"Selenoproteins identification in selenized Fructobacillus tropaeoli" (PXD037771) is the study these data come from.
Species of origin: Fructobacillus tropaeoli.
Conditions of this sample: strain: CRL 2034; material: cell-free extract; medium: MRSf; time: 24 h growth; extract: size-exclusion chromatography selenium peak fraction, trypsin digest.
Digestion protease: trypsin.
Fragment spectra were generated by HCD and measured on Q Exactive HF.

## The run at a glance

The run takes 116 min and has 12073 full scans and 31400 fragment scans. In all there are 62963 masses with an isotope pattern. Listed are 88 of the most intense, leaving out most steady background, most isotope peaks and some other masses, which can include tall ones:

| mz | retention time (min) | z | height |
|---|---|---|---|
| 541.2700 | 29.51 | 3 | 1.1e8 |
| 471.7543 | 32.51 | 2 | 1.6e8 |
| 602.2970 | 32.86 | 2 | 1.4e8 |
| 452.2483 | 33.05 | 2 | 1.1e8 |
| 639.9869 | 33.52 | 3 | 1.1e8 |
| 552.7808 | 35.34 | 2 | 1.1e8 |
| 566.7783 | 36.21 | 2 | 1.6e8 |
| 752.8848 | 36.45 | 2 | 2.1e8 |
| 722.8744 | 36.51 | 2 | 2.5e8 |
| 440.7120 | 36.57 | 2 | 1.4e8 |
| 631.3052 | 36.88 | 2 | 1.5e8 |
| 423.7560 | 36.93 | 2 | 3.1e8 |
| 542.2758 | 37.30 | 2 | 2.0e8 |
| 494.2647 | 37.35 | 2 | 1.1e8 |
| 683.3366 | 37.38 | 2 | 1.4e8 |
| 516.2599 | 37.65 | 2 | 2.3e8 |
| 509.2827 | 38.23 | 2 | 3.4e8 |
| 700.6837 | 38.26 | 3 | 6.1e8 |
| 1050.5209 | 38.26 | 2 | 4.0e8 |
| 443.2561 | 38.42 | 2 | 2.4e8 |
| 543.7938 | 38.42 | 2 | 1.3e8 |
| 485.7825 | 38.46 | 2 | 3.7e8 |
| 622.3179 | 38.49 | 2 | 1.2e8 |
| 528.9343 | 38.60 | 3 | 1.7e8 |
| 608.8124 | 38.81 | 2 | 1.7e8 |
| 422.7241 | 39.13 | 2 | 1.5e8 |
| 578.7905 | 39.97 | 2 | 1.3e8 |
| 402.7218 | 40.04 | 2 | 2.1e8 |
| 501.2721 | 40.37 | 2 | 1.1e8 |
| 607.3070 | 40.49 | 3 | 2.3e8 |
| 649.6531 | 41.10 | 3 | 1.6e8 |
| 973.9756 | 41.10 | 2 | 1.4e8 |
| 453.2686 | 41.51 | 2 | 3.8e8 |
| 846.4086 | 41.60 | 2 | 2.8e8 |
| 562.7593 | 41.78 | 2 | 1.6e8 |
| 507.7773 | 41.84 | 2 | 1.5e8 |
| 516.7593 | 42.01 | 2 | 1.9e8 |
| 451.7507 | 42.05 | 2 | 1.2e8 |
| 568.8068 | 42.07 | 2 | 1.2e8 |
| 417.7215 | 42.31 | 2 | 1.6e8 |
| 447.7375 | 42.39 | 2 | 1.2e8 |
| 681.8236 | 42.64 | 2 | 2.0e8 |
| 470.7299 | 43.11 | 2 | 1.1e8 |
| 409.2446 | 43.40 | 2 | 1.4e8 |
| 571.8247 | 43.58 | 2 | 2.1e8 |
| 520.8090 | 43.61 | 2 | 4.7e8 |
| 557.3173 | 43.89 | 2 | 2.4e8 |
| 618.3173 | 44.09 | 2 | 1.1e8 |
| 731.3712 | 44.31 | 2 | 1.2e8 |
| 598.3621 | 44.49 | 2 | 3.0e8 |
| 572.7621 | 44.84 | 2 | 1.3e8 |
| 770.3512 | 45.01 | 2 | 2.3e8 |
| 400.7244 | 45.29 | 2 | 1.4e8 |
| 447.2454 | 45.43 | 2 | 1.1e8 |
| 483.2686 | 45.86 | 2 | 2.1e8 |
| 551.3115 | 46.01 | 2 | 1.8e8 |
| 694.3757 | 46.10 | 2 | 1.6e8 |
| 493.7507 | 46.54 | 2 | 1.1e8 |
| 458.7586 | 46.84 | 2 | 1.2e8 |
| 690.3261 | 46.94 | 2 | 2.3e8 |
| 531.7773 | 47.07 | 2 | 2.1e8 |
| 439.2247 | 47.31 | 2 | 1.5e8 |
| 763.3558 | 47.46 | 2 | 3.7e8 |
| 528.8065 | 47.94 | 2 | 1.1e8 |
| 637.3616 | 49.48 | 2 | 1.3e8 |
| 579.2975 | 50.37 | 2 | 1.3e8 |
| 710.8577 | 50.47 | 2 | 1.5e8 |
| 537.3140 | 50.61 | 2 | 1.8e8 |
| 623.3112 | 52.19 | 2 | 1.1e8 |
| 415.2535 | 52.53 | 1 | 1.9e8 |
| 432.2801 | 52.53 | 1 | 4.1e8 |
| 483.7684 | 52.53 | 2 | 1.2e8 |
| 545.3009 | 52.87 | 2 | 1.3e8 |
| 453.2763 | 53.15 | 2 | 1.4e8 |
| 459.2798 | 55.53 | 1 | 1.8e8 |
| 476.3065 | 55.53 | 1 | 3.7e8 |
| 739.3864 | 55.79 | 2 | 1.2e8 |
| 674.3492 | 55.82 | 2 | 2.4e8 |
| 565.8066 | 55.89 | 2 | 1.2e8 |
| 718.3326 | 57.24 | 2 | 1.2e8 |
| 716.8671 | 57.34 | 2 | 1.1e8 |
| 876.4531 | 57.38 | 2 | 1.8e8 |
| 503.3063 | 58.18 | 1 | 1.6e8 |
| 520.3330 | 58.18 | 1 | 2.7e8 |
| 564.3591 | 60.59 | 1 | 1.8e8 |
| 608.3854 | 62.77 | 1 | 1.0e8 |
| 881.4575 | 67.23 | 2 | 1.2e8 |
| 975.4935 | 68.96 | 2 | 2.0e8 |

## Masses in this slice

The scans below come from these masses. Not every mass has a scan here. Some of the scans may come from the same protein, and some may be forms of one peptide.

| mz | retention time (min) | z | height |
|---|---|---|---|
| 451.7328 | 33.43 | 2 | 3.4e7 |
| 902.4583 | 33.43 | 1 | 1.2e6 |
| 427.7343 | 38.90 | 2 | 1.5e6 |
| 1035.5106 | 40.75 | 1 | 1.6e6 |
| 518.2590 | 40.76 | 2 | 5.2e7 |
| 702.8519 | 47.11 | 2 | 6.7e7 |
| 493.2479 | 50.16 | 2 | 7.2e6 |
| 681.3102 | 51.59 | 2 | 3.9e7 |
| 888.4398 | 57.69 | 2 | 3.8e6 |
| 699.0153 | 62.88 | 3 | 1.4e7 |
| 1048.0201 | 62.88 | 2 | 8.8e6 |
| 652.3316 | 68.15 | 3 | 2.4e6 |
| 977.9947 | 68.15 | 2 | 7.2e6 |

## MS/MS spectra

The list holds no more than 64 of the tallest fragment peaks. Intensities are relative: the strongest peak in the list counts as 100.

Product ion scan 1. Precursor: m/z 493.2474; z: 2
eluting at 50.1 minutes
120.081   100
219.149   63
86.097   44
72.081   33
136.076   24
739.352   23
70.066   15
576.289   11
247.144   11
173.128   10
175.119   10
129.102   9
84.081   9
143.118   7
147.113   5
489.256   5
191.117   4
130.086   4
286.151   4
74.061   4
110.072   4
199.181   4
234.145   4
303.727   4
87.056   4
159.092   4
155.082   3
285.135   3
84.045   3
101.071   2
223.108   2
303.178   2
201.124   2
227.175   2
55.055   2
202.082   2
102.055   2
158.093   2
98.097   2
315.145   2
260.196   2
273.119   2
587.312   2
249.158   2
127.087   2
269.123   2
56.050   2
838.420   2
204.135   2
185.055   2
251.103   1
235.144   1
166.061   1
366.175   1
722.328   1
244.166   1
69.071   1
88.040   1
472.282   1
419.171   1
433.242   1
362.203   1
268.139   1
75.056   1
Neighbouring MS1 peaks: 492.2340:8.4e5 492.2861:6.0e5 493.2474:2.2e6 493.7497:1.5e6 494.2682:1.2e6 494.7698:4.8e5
Proposed sequence: FVYSWQR
Confidence: very high
Next best: none in contention
Peak identities:
120.081   100 "immonium F"
219.149   63 "a2"
86.097   44 "?"
72.081   33 "immonium V"
136.076   24 "immonium Y"
739.352   23 "y5"
70.066   15 "?"
576.289   11 "y4"
247.144   11 "b2"
173.128   10 "?"
175.119   10 "y1"
129.102   9 "?"
84.081   9 "?"
143.118   7 "?"
147.113   5 "?"
489.256   5 "y3"
191.117   4 "?"
130.086   4 "?"
286.151   4 "y2-NH3"
74.061   4 "?"
110.072   4 "?"
199.181   4 "?"
234.145   4 "?"
303.727   4 "?"
87.056   4 "?"
159.092   4 "immonium W"
155.082   3 "?"
285.135   3 "?"
84.045   3 "immonium Q-NH3"
101.071   2 "immonium Q"
223.108   2 "internal YS-CO"
303.178   2 "y2"
201.124   2 "?"
227.175   2 "?"
55.055   2 "?"
202.082   2 "?"
102.055   2 "?"
158.093   2 "y1-NH3"
98.097   2 "?"
315.145   2 "internal WQ"
260.196   2 "?"
273.119   2 "?"
587.312   2 "?"
249.158   2 "?"
127.087   2 "?"
269.123   2 "?"
56.050   2 "?"
838.420   2 "y6"
204.135   2 "?"
185.055   2 "?"
251.103   1 "internal YS"
235.144   1 "?"
166.061   1 "?"
366.175   1 "?"
722.328   1 "y5-NH3"
244.166   1 "?"
69.071   1 "?"
88.040   1 "?"
472.282   1 "?"
419.171   1 "?"
433.242   1 "?"
362.203   1 "?"
268.139   1 "?"
75.056   1 "?"

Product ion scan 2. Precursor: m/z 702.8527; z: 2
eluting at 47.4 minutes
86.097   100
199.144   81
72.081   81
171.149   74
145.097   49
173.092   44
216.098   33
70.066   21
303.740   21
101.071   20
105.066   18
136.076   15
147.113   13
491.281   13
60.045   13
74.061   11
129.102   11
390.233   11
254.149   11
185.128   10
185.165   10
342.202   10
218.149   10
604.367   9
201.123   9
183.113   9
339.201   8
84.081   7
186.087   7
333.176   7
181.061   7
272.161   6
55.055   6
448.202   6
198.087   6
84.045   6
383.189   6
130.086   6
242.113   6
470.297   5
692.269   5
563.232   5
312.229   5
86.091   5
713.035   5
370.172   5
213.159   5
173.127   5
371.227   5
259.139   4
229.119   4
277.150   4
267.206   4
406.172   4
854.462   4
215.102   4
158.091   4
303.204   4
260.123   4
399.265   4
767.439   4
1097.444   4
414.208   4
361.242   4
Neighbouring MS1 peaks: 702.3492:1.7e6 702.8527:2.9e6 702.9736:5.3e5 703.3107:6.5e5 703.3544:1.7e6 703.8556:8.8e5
Proposed sequence: TASQYSYLTSGVK
Confidence: very high
Next best: none in contention
Peak identities:
86.097   100 "immonium L/I"
199.144   81 "?"
72.081   81 "immonium V"
171.149   74 "?"
145.097   49 "a2"
173.092   44 "b2"
216.098   33 "internal SQ"
70.066   21 "?"
303.740   21 "?"
101.071   20 "immonium Q"
105.066   18 "?"
136.076   15 "immonium Y"
147.113   13 "y1"
491.281   13 "y5"
60.045   13 "immonium S"
74.061   11 "a1"
129.102   11 "y1-H2O"
390.233   11 "y4"
254.149   11 "?"
185.128   10 "?"
185.165   10 "?"
342.202   10 "?"
218.149   10 "?"
604.367   9 "y6"
201.123   9 "?"
183.113   9 "?"
339.201   8 "?"
84.081   7 "immonium K-NH3"
186.087   7 "?"
333.176   7 "?"
181.061   7 "?"
272.161   6 "?"
55.055   6 "?"
448.202   6 "?"
198.087   6 "internal SQ-H2O"
84.045   6 "immonium Q-NH3"
383.189   6 "?"
130.086   6 "y1-NH3"
242.113   6 "b3-H2O"
470.297   5 "?"
692.269   5 "?"
563.232   5 "?"
312.229   5 "?"
86.091   5 "?"
713.035   5 "?"
370.172   5 "b4-H2O"
213.159   5 "?"
173.127   5 "?"
371.227   5 "?"
259.139   4 "?"
229.119   4 "?"
277.150   4 "?"
267.206   4 "?"
406.172   4 "?"
854.462   4 "y8"
215.102   4 "?"
158.091   4 "?"
303.204   4 "y3"
260.123   4 "b3"
399.265   4 "?"
767.439   4 "y7"
1097.444   4 "?"
414.208   4 "?"
361.242   4 "?"
Probably co-isolated: VVISAIEEDDDAK (2+, m/z 702.35): b2 199.144, y2 218.149, b3 312.229, y3 333.176, y4 448.202, b5 470.297, y5 563.232, y6 692.269

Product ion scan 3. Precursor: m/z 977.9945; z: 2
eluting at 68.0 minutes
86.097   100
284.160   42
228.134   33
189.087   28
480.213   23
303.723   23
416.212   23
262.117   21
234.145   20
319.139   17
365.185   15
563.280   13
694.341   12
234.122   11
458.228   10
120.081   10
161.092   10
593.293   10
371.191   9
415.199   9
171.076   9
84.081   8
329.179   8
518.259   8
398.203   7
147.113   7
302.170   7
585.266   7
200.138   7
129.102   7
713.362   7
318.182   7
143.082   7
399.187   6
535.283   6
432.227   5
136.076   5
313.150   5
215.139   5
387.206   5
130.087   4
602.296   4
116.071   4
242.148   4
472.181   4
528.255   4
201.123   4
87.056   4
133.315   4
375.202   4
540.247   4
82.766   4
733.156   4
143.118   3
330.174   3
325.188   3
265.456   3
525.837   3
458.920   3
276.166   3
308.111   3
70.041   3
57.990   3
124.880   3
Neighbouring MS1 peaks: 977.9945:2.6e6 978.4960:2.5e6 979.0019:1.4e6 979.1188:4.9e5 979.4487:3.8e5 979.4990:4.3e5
Proposed sequence: STLNFGLATDIQTLDMSK
Confidence: very high
Next best: none in contention
Peak identities:
86.097   100 "immonium L/I"
284.160   42 "b3-H2O"
228.134   33 "internal LN"
189.087   28 "b2"
480.213   23 "y4"
303.723   23 "?"
416.212   23 "b4"
262.117   21 "internal NF"
234.145   20 "y2"
319.139   17 "internal NFG"
365.185   15 "y3"
563.280   13 "b5"
694.341   12 "y6"
234.122   11 "internal NF-CO"
458.228   10 "?"
120.081   10 "immonium F"
161.092   10 "a2"
593.293   10 "y5"
371.191   9 "?"
415.199   9 "?"
171.076   9 "b2-H2O"
84.081   8 "immonium K-NH3"
329.179   8 "internal TLN"
518.259   8 "?"
398.203   7 "b4-H2O"
147.113   7 "y1"
302.170   7 "b3"
585.266   7 "?"
200.138   7 "internal LN-CO"
129.102   7 "y1-H2O"
713.362   7 "?"
318.182   7 "internal FGL"
143.082   7 "?"
399.187   6 "b4-NH3"
535.283   6 "a5"
432.227   5 "internal LNFG"
136.076   5 "?"
313.150   5 "?"
215.139   5 "internal TL"
387.206   5 "?"
130.087   4 "y1-NH3"
602.296   4 "b6-H2O"
116.071   4 "?"
242.148   4 "internal IQ"
472.181   4 "?"
528.255   4 "?"
201.123   4 "?"
87.056   4 "immonium N"
133.315   4 "?"
375.202   4 "internal LNF"
540.247   4 "?"
82.766   4 "?"
733.156   4 "?"
143.118   3 "?"
330.174   3 "?"
325.188   3 "?"
265.456   3 "?"
525.837   3 "?"
458.920   3 "?"
276.166   3 "?"
308.111   3 "?"
70.041   3 "?"
57.990   3 "?"
124.880   3 "?"

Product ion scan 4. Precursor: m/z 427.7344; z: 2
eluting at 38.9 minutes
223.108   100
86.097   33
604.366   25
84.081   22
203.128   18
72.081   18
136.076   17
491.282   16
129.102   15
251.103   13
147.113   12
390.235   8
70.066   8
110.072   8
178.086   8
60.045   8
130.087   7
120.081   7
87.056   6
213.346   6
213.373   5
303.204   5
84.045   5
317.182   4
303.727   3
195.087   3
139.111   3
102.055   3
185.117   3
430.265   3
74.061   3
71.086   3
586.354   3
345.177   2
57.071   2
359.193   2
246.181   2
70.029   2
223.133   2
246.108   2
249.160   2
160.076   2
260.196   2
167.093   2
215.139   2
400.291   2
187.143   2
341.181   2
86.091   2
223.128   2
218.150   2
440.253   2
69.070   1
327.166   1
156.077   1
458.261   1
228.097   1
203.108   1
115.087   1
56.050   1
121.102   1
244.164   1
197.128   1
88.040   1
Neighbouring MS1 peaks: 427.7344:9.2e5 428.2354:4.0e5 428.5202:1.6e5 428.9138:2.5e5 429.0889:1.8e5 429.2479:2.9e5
Relative to scan 2, this peptide measures about 550.24 Da lighter. The peaks in common include that scan's y1, y3, y4, y5 and y6.
Proposed sequence: SYLTSGVK
Confidence: very high
Next best: none in contention
Peak identities:
223.108   100 "a2"
86.097   33 "immonium L/I"
604.366   25 "y6"
84.081   22 "immonium K-NH3"
203.128   18 "?"
72.081   18 "immonium V"
136.076   17 "immonium Y"
491.282   16 "y5"
129.102   15 "y1-H2O"
251.103   13 "b2"
147.113   12 "y1"
390.235   8 "y4"
70.066   8 "?"
110.072   8 "?"
178.086   8 "?"
60.045   8 "a1"
130.087   7 "y1-NH3"
120.081   7 "?"
87.056   6 "?"
213.346   6 "?"
213.373   5 "?"
303.204   5 "y3"
84.045   5 "?"
317.182   4 "?"
303.727   3 "?"
195.087   3 "?"
139.111   3 "?"
102.055   3 "?"
185.117   3 "?"
430.265   3 "?"
74.061   3 "immonium T"
71.086   3 "?"
586.354   3 "y6-H2O"
345.177   2 "internal TSGV"
57.071   2 "?"
359.193   2 "internal LTSG"
246.181   2 "y2"
70.029   2 "?"
223.133   2 "?"
246.108   2 "internal TSG"
249.160   2 "?"
160.076   2 "?"
260.196   2 "?"
167.093   2 "?"
215.139   2 "internal LT"
400.291   2 "?"
187.143   2 "internal LT-CO"
341.181   2 "?"
86.091   2 "?"
223.128   2 "?"
218.150   2 "?"
440.253   2 "?"
69.070   1 "?"
327.166   1 "?"
156.077   1 "?"
458.261   1 "?"
228.097   1 "internal TSG-H2O"
203.108   1 "?"
115.087   1 "?"
56.050   1 "?"
121.102   1 "?"
244.164   1 "?"
197.128   1 "internal LT-H2O"
88.040   1 "?"

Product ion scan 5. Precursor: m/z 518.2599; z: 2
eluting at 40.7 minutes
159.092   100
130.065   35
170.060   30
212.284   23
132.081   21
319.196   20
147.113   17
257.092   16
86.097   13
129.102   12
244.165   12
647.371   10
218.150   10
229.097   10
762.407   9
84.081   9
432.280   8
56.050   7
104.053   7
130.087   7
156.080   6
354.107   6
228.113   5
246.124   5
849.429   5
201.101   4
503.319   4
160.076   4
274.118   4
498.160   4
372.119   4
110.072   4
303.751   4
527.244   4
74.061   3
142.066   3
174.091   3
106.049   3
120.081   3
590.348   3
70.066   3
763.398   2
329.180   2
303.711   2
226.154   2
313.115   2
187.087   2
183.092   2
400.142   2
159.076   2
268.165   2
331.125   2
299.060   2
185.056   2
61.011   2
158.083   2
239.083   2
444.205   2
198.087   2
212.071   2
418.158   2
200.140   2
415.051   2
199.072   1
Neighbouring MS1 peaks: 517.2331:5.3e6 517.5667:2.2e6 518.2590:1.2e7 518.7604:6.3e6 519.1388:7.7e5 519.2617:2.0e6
Proposed sequence: WSDGSALTAK
Confidence: very high
Next best: none in contention
Peak identities:
159.092   100 "immonium W"
130.065   35 "?"
170.060   30 "?"
212.284   23 "?"
132.081   21 "?"
319.196   20 "y3"
147.113   17 "y1"
257.092   16 "?"
86.097   13 "immonium L/I"
129.102   12 "y1-H2O"
244.165   12 "?"
647.371   10 "y7"
218.150   10 "y2"
229.097   10 "?"
762.407   9 "y8"
84.081   9 "immonium K-NH3"
432.280   8 "y4"
56.050   7 "?"
104.053   7 "?"
130.087   7 "y1-NH3"
156.080   6 "?"
354.107   6 "?"
228.113   5 "?"
246.124   5 "a2"
849.429   5 "y9"
201.101   4 "?"
503.319   4 "y5"
160.076   4 "?"
274.118   4 "b2"
498.160   4 "?"
372.119   4 "?"
110.072   4 "?"
303.751   4 "?"
527.244   4 "?"
74.061   3 "immonium T"
142.066   3 "?"
174.091   3 "?"
106.049   3 "?"
120.081   3 "?"
590.348   3 "y6"
70.066   3 "?"
763.398   2 "?"
329.180   2 "internal GSAL"
303.711   2 "?"
226.154   2 "?"
313.115   2 "?"
187.087   2 "?"
183.092   2 "?"
400.142   2 "?"
159.076   2 "internal SA"
268.165   2 "?"
331.125   2 "internal DGSA"
299.060   2 "?"
185.056   2 "?"
61.011   2 "?"
158.083   2 "?"
239.083   2 "?"
444.205   2 "?"
198.087   2 "?"
212.071   2 "?"
418.158   2 "?"
200.140   2 "y2-H2O"
415.051   2 "?"
199.072   1 "?"

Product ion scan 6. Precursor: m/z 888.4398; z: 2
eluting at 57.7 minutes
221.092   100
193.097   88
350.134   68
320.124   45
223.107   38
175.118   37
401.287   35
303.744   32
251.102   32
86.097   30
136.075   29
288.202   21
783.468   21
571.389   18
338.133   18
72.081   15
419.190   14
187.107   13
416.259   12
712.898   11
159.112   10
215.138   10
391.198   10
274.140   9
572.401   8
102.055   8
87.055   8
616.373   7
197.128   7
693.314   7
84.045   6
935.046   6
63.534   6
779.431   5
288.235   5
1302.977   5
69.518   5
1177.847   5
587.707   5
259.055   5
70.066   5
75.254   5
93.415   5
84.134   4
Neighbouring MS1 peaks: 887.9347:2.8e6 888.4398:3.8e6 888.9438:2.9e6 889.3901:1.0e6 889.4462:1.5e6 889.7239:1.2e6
Proposed sequence: SYSVSSDGLTYTVQLR
Confidence: high
Next best: none in contention
Peak identities:
221.092   100 "?"
193.097   88 "?"
350.134   68 "?"
320.124   45 "b3-H2O"
223.107   38 "a2"
175.118   37 "y1"
401.287   35 "?"
303.744   32 "?"
251.102   32 "b2"
86.097   30 "immonium L/I"
136.075   29 "immonium Y"
288.202   21 "y2"
783.468   21 "?"
571.389   18 "?"
338.133   18 "b3"
72.081   15 "immonium V"
419.190   14 "b4-H2O"
187.107   13 "?"
416.259   12 "y3"
712.898   11 "?"
159.112   10 "?"
215.138   10 "?"
391.198   10 "?"
274.140   9 "internal SVS"
572.401   8 "?"
102.055   8 "?"
87.055   8 "?"
616.373   7 "y5"
197.128   7 "?"
693.314   7 "?"
84.045   6 "immonium Q-NH3"
935.046   6 "?"
63.534   6 "?"
779.431   5 "y6"
288.235   5 "?"
1302.977   5 "?"
69.518   5 "?"
1177.847   5 "?"
587.707   5 "?"
259.055   5 "?"
70.066   5 "?"
75.254   5 "?"
93.415   5 "?"
84.134   4 "?"

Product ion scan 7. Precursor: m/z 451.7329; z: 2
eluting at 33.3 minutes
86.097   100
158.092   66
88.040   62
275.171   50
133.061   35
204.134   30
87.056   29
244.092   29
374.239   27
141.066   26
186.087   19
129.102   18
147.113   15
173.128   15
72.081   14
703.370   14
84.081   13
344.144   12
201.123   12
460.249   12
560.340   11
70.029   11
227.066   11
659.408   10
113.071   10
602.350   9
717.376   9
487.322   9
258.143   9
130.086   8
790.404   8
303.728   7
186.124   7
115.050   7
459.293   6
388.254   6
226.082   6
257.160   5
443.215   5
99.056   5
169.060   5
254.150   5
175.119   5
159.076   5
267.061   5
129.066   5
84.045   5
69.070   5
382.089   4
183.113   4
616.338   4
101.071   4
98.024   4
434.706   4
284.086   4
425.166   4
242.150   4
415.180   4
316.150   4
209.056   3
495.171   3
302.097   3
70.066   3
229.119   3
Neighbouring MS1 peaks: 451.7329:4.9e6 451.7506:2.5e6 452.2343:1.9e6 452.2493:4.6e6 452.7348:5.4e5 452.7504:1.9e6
Proposed sequence: NADDIVAGK
Confidence: very high
Next best: none in contention
Peak identities:
86.097   100 "immonium L/I"
158.092   66 "a2"
88.040   62 "immonium D"
275.171   50 "y3"
133.061   35 "?"
204.134   30 "y2"
87.056   29 "a1"
244.092   29 "?"
374.239   27 "y4"
141.066   26 "?"
186.087   19 "b2"
129.102   18 "y1-H2O"
147.113   15 "y1"
173.128   15 "?"
72.081   14 "immonium V"
703.370   14 "?"
84.081   13 "immonium K-NH3"
344.144   12 "internal DDI"
201.123   12 "?"
460.249   12 "?"
560.340   11 "?"
70.029   11 "?"
227.066   11 "?"
659.408   10 "?"
113.071   10 "?"
602.350   9 "y6"
717.376   9 "y7"
487.322   9 "y5"
258.143   9 "y3-NH3"
130.086   8 "y1-NH3"
790.404   8 "?"
303.728   7 "?"
186.124   7 "y2-H2O"
115.050   7 "?"
459.293   6 "?"
388.254   6 "?"
226.082   6 "?"
257.160   5 "y3-H2O"
443.215   5 "prec-NH3 2+"
99.056   5 "?"
169.060   5 "b2-NH3"
254.150   5 "?"
175.119   5 "?"
159.076   5 "?"
267.061   5 "?"
129.066   5 "internal AG"
84.045   5 "?"
69.070   5 "?"
382.089   4 "?"
183.113   4 "?"
616.338   4 "?"
101.071   4 "internal AG-CO"
98.024   4 "?"
434.706   4 "?"
284.086   4 "b3-NH3"
425.166   4 "?"
242.150   4 "?"
415.180   4 "internal ADDI"
316.150   4 "?"
209.056   3 "?"
495.171   3 "?"
302.097   3 "internal ADD"
70.066   3 "?"
229.119   3 "internal DI"
Probably co-isolated: ISSGVGVER (2+, m/z 452.25): y1 175.119, b2 201.123, y4 460.249, y6 616.338, y7 703.370, y8 790.404

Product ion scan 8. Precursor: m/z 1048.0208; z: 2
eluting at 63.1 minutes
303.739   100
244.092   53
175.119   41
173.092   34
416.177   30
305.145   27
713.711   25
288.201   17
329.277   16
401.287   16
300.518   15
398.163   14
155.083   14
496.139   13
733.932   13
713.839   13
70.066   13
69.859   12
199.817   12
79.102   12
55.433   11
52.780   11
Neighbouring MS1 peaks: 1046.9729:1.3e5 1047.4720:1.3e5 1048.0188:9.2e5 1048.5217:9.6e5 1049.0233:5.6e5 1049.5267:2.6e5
Proposed sequence: ATDQYSDTILGNTEANLLR
Confidence: high
Next best: none in contention
Peak identities:
303.739   100 "?"
244.092   53 "?"
175.119   41 "y1"
173.092   34 "b2"
416.177   30 "b4"
305.145   27 "?"
713.711   25 "?"
288.201   17 "y2"
329.277   16 "?"
401.287   16 "y3"
300.518   15 "?"
398.163   14 "b4-H2O"
155.083   14 "b2-H2O"
496.139   13 "?"
733.932   13 "?"
713.839   13 "?"
70.066   13 "?"
69.859   12 "?"
199.817   12 "?"
79.102   12 "?"
55.433   11 "?"
52.780   11 "?"

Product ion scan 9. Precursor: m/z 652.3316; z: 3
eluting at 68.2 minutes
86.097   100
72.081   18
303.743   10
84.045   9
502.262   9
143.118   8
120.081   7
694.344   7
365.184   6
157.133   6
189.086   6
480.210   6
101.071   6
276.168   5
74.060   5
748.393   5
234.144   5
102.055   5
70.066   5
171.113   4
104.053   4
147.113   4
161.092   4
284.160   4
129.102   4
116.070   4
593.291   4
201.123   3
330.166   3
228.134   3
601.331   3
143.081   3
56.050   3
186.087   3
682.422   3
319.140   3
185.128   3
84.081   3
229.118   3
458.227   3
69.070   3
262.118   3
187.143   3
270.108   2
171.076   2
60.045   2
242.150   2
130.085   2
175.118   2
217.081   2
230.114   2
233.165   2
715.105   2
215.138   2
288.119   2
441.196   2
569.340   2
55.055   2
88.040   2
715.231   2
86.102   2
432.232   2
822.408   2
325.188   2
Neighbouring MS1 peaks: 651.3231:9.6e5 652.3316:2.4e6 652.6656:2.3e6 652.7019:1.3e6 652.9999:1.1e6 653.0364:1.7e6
Same neutral mass as scan 3, at another charge and at about the same time. The peaks in common include that scan's b2, y1, y2, y3, y4, y5 and y6.
Proposed sequence: STLNFGLATDIQTLDMSK
Confidence: high
Next best: none in contention
Peak identities:
86.097   100 "immonium L/I"
72.081   18 "?"
303.743   10 "?"
84.045   9 "immonium Q-NH3"
502.262   9 "?"
143.118   8 "internal GL-CO"
120.081   7 "immonium F"
694.344   7 "y6"
365.184   6 "y3"
157.133   6 "internal LA-CO"
189.086   6 "b2"
480.210   6 "y4"
101.071   6 "immonium Q"
276.168   5 "?"
74.060   5 "y1 2+"
748.393   5 "?"
234.144   5 "y2"
102.055   5 "?"
70.066   5 "?"
171.113   4 "internal GL"
104.053   4 "immonium M"
147.113   4 "y1"
161.092   4 "a2"
284.160   4 "b3-H2O"
129.102   4 "y1-H2O"
116.070   4 "?"
593.291   4 "y5"
201.123   3 "internal DI-CO"
330.166   3 "internal TDI"
228.134   3 "internal LN"
601.331   3 "?"
143.081   3 "?"
56.050   3 "?"
186.087   3 "?"
682.422   3 "?"
319.140   3 "internal NFG"
185.128   3 "internal LA"
84.081   3 "immonium K-NH3"
229.118   3 "internal DI"
458.227   3 "?"
69.070   3 "?"
262.118   3 "internal NF"
187.143   3 "internal TL-CO"
270.108   2 "internal ATD-H2O"
171.076   2 "b2-H2O"
60.045   2 "a1"
242.150   2 "internal IQ"
130.085   2 "y1-NH3"
175.118   2 "?"
217.081   2 "internal TD"
230.114   2 "internal QT"
233.165   2 "?"
715.105   2 "?"
215.138   2 "internal TL"
288.119   2 "internal ATD"
441.196   2 "?"
569.340   2 "?"
55.055   2 "?"
88.040   2 "immonium D"
715.231   2 "?"
86.102   2 "?"
432.232   2 "?"
822.408   2 "y7"
325.188   2 "?"
Probably co-isolated: RLGELLGQEVIFVPETR (3+, m/z 652.70): y1 175.118, y2 276.168, y4 502.262, b5 569.340, y5 601.331, b6 682.422, y6 748.393

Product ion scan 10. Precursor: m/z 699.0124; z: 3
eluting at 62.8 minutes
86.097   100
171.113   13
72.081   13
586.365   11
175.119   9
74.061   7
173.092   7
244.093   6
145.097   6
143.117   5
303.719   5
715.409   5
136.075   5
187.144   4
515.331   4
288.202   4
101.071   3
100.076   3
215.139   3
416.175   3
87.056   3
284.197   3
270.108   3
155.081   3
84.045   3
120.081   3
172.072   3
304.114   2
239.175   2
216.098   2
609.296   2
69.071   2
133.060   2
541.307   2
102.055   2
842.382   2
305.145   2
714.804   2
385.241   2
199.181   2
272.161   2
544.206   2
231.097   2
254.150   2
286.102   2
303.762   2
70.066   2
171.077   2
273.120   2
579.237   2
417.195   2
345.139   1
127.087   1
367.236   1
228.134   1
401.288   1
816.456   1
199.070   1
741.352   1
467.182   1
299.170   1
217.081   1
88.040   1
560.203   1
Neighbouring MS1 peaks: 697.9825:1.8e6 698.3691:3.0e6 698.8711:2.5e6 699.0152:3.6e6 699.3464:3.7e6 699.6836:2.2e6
The same neutral mass as scan 8, at another charge and at about the same time. Shared peaks include that scan's b2, b4, y1, y2 and y3.
Proposed sequence: ATDQYSDTILGNTEANLLR
Confidence: very high
Next best: none in contention
Peak identities:
86.097   100 "immonium L/I"
171.113   13 "internal LG"
72.081   13 "?"
586.365   11 "y5"
175.119   9 "y1"
74.061   7 "immonium T"
173.092   7 "b2"
244.093   6 "internal DQ"
145.097   6 "a2"
143.117   5 "internal LG-CO"
303.719   5 "?"
715.409   5 "y6"
136.075   5 "immonium Y"
187.144   4 "internal TI-CO"
515.331   4 "y4"
288.202   4 "y2"
101.071   3 "immonium Q"
100.076   3 "?"
215.139   3 "internal TI"
416.175   3 "b4"
87.056   3 "immonium N"
284.197   3 "internal ILG"
270.108   3 "b3-H2O"
155.081   3 "b2-H2O"
84.045   3 "immonium E-H2O"
120.081   3 "?"
172.072   3 "internal GN"
304.114   2 "internal SDT"
239.175   2 "?"
216.098   2 "internal NT"
609.296   2 "?"
69.071   2 "?"
133.060   2 "?"
541.307   2 "?"
102.055   2 "immonium E"
842.382   2 "?"
305.145   2 "?"
714.804   2 "?"
385.241   2 "internal TILG"
199.181   2 "?"
272.161   2 "?"
544.206   2 "?"
231.097   2 "internal TE"
254.150   2 "?"
286.102   2 "internal SDT-H2O"
303.762   2 "?"
70.066   2 "?"
171.077   2 "?"
273.120   2 "internal GNT"
579.237   2 "b5"
417.195   2 "internal SDTI"
345.139   1 "internal TDQ"
127.087   1 "?"
367.236   1 "?"
228.134   1 "internal NL"
401.288   1 "y3"
816.456   1 "y7"
199.070   1 "internal TD-H2O"
741.352   1 "?"
467.182   1 "?"
299.170   1 "internal ANL"
217.081   1 "internal TD"
88.040   1 "immonium D"
560.203   1 "?"

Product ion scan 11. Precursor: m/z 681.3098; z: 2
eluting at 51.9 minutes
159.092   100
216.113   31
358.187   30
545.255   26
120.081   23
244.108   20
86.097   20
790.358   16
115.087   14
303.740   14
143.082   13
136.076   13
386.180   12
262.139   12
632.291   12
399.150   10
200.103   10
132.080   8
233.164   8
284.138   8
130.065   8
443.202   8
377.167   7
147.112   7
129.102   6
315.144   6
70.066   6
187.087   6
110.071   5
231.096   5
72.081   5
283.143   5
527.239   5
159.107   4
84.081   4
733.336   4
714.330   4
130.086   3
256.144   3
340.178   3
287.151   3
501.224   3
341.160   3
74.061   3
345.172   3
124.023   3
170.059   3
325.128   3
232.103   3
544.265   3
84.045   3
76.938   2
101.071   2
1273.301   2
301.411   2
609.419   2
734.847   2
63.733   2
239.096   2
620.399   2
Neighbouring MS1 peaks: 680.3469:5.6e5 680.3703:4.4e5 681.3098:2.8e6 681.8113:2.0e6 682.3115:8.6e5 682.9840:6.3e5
Proposed sequence: AAGWWGTSPADDK
Confidence: very high
Next best: none in contention
Peak identities:
159.092   100 "immonium W"
216.113   31 "internal GW-CO"
358.187   30 "a4"
545.255   26 "y5"
120.081   23 "?"
244.108   20 "internal GW"
86.097   20 "?"
790.358   16 "y8"
115.087   14 "a2"
303.740   14 "?"
143.082   13 "b2"
136.076   13 "?"
386.180   12 "b4"
262.139   12 "y2"
632.291   12 "y6"
399.150   10 "internal PADD"
200.103   10 "b3"
132.080   8 "?"
233.164   8 "?"
284.138   8 "?"
130.065   8 "?"
443.202   8 "?"
377.167   7 "y3"
147.112   7 "y1"
129.102   6 "y1-H2O"
315.144   6 "internal AGW"
70.066   6 "immonium P"
187.087   6 "?"
110.071   5 "?"
231.096   5 "?"
72.081   5 "?"
283.143   5 "?"
527.239   5 "y5-H2O"
159.107   4 "?"
84.081   4 "immonium K-NH3"
733.336   4 "y7"
714.330   4 "?"
130.086   3 "y1-NH3"
256.144   3 "?"
340.178   3 "?"
287.151   3 "?"
501.224   3 "internal AGWW"
341.160   3 "?"
74.061   3 "immonium T"
345.172   3 "?"
124.023   3 "?"
170.059   3 "?"
325.128   3 "?"
232.103   3 "?"
544.265   3 "?"
84.045   3 "?"
76.938   2 "?"
101.071   2 "?"
1273.301   2 "?"
301.411   2 "?"
609.419   2 "?"
734.847   2 "?"
63.733   2 "?"
239.096   2 "?"
620.399   2 "?"

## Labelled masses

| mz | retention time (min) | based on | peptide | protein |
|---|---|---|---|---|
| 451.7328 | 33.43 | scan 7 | NADDIVAGK | Periplasmic component (OppA) (A0ABM9N0L3) |
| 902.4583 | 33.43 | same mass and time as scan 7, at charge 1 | NADDIVAGK | Periplasmic component (OppA) (A0ABM9N0L3) |
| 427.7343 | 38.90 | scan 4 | SYLTSGVK | Periplasmic component (OppA) (A0ABM9N0L3) |
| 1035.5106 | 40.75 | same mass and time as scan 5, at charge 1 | WSDGSALTAK | Periplasmic component (OppA) (A0ABM9N0L3) |
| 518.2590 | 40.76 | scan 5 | WSDGSALTAK | Periplasmic component (OppA) (A0ABM9N0L3) |
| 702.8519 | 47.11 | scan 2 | TASQYSYLTSGVK | Periplasmic component (OppA) (A0ABM9N0L3) |
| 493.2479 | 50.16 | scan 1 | FVYSWQR | Periplasmic component (OppA) (A0ABM9N0L3) |
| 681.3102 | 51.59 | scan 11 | AAGWWGTSPADDK | Periplasmic component (OppA) (A0ABM9N0L3) |
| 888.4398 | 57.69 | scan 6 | SYSVSSDGLTYTVQLR | Periplasmic component (OppA) (A0ABM9N0L3) |
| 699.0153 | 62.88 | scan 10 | ATDQYSDTILGNTEANLLR | Periplasmic component (OppA) (A0ABM9N0L3) |
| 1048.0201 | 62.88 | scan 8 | ATDQYSDTILGNTEANLLR | Periplasmic component (OppA) (A0ABM9N0L3) |
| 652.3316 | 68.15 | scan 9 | STLNFGLATDIQTLDMSK | Periplasmic component (OppA) (A0ABM9N0L3) |
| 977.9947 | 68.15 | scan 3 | STLNFGLATDIQTLDMSK | Periplasmic component (OppA) (A0ABM9N0L3) |

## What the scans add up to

- Scans 1, 2, 3, 4, 5, 6, 7, 8, 9, 10 and 11: 9 peptides of Periplasmic component (OppA) (R53137_KAKDMLNK_01432, A0ABM9N0L3). These scans cover residues 23-72, 86-101, 106-115, 117-123 and 129-150 of its 546 residues.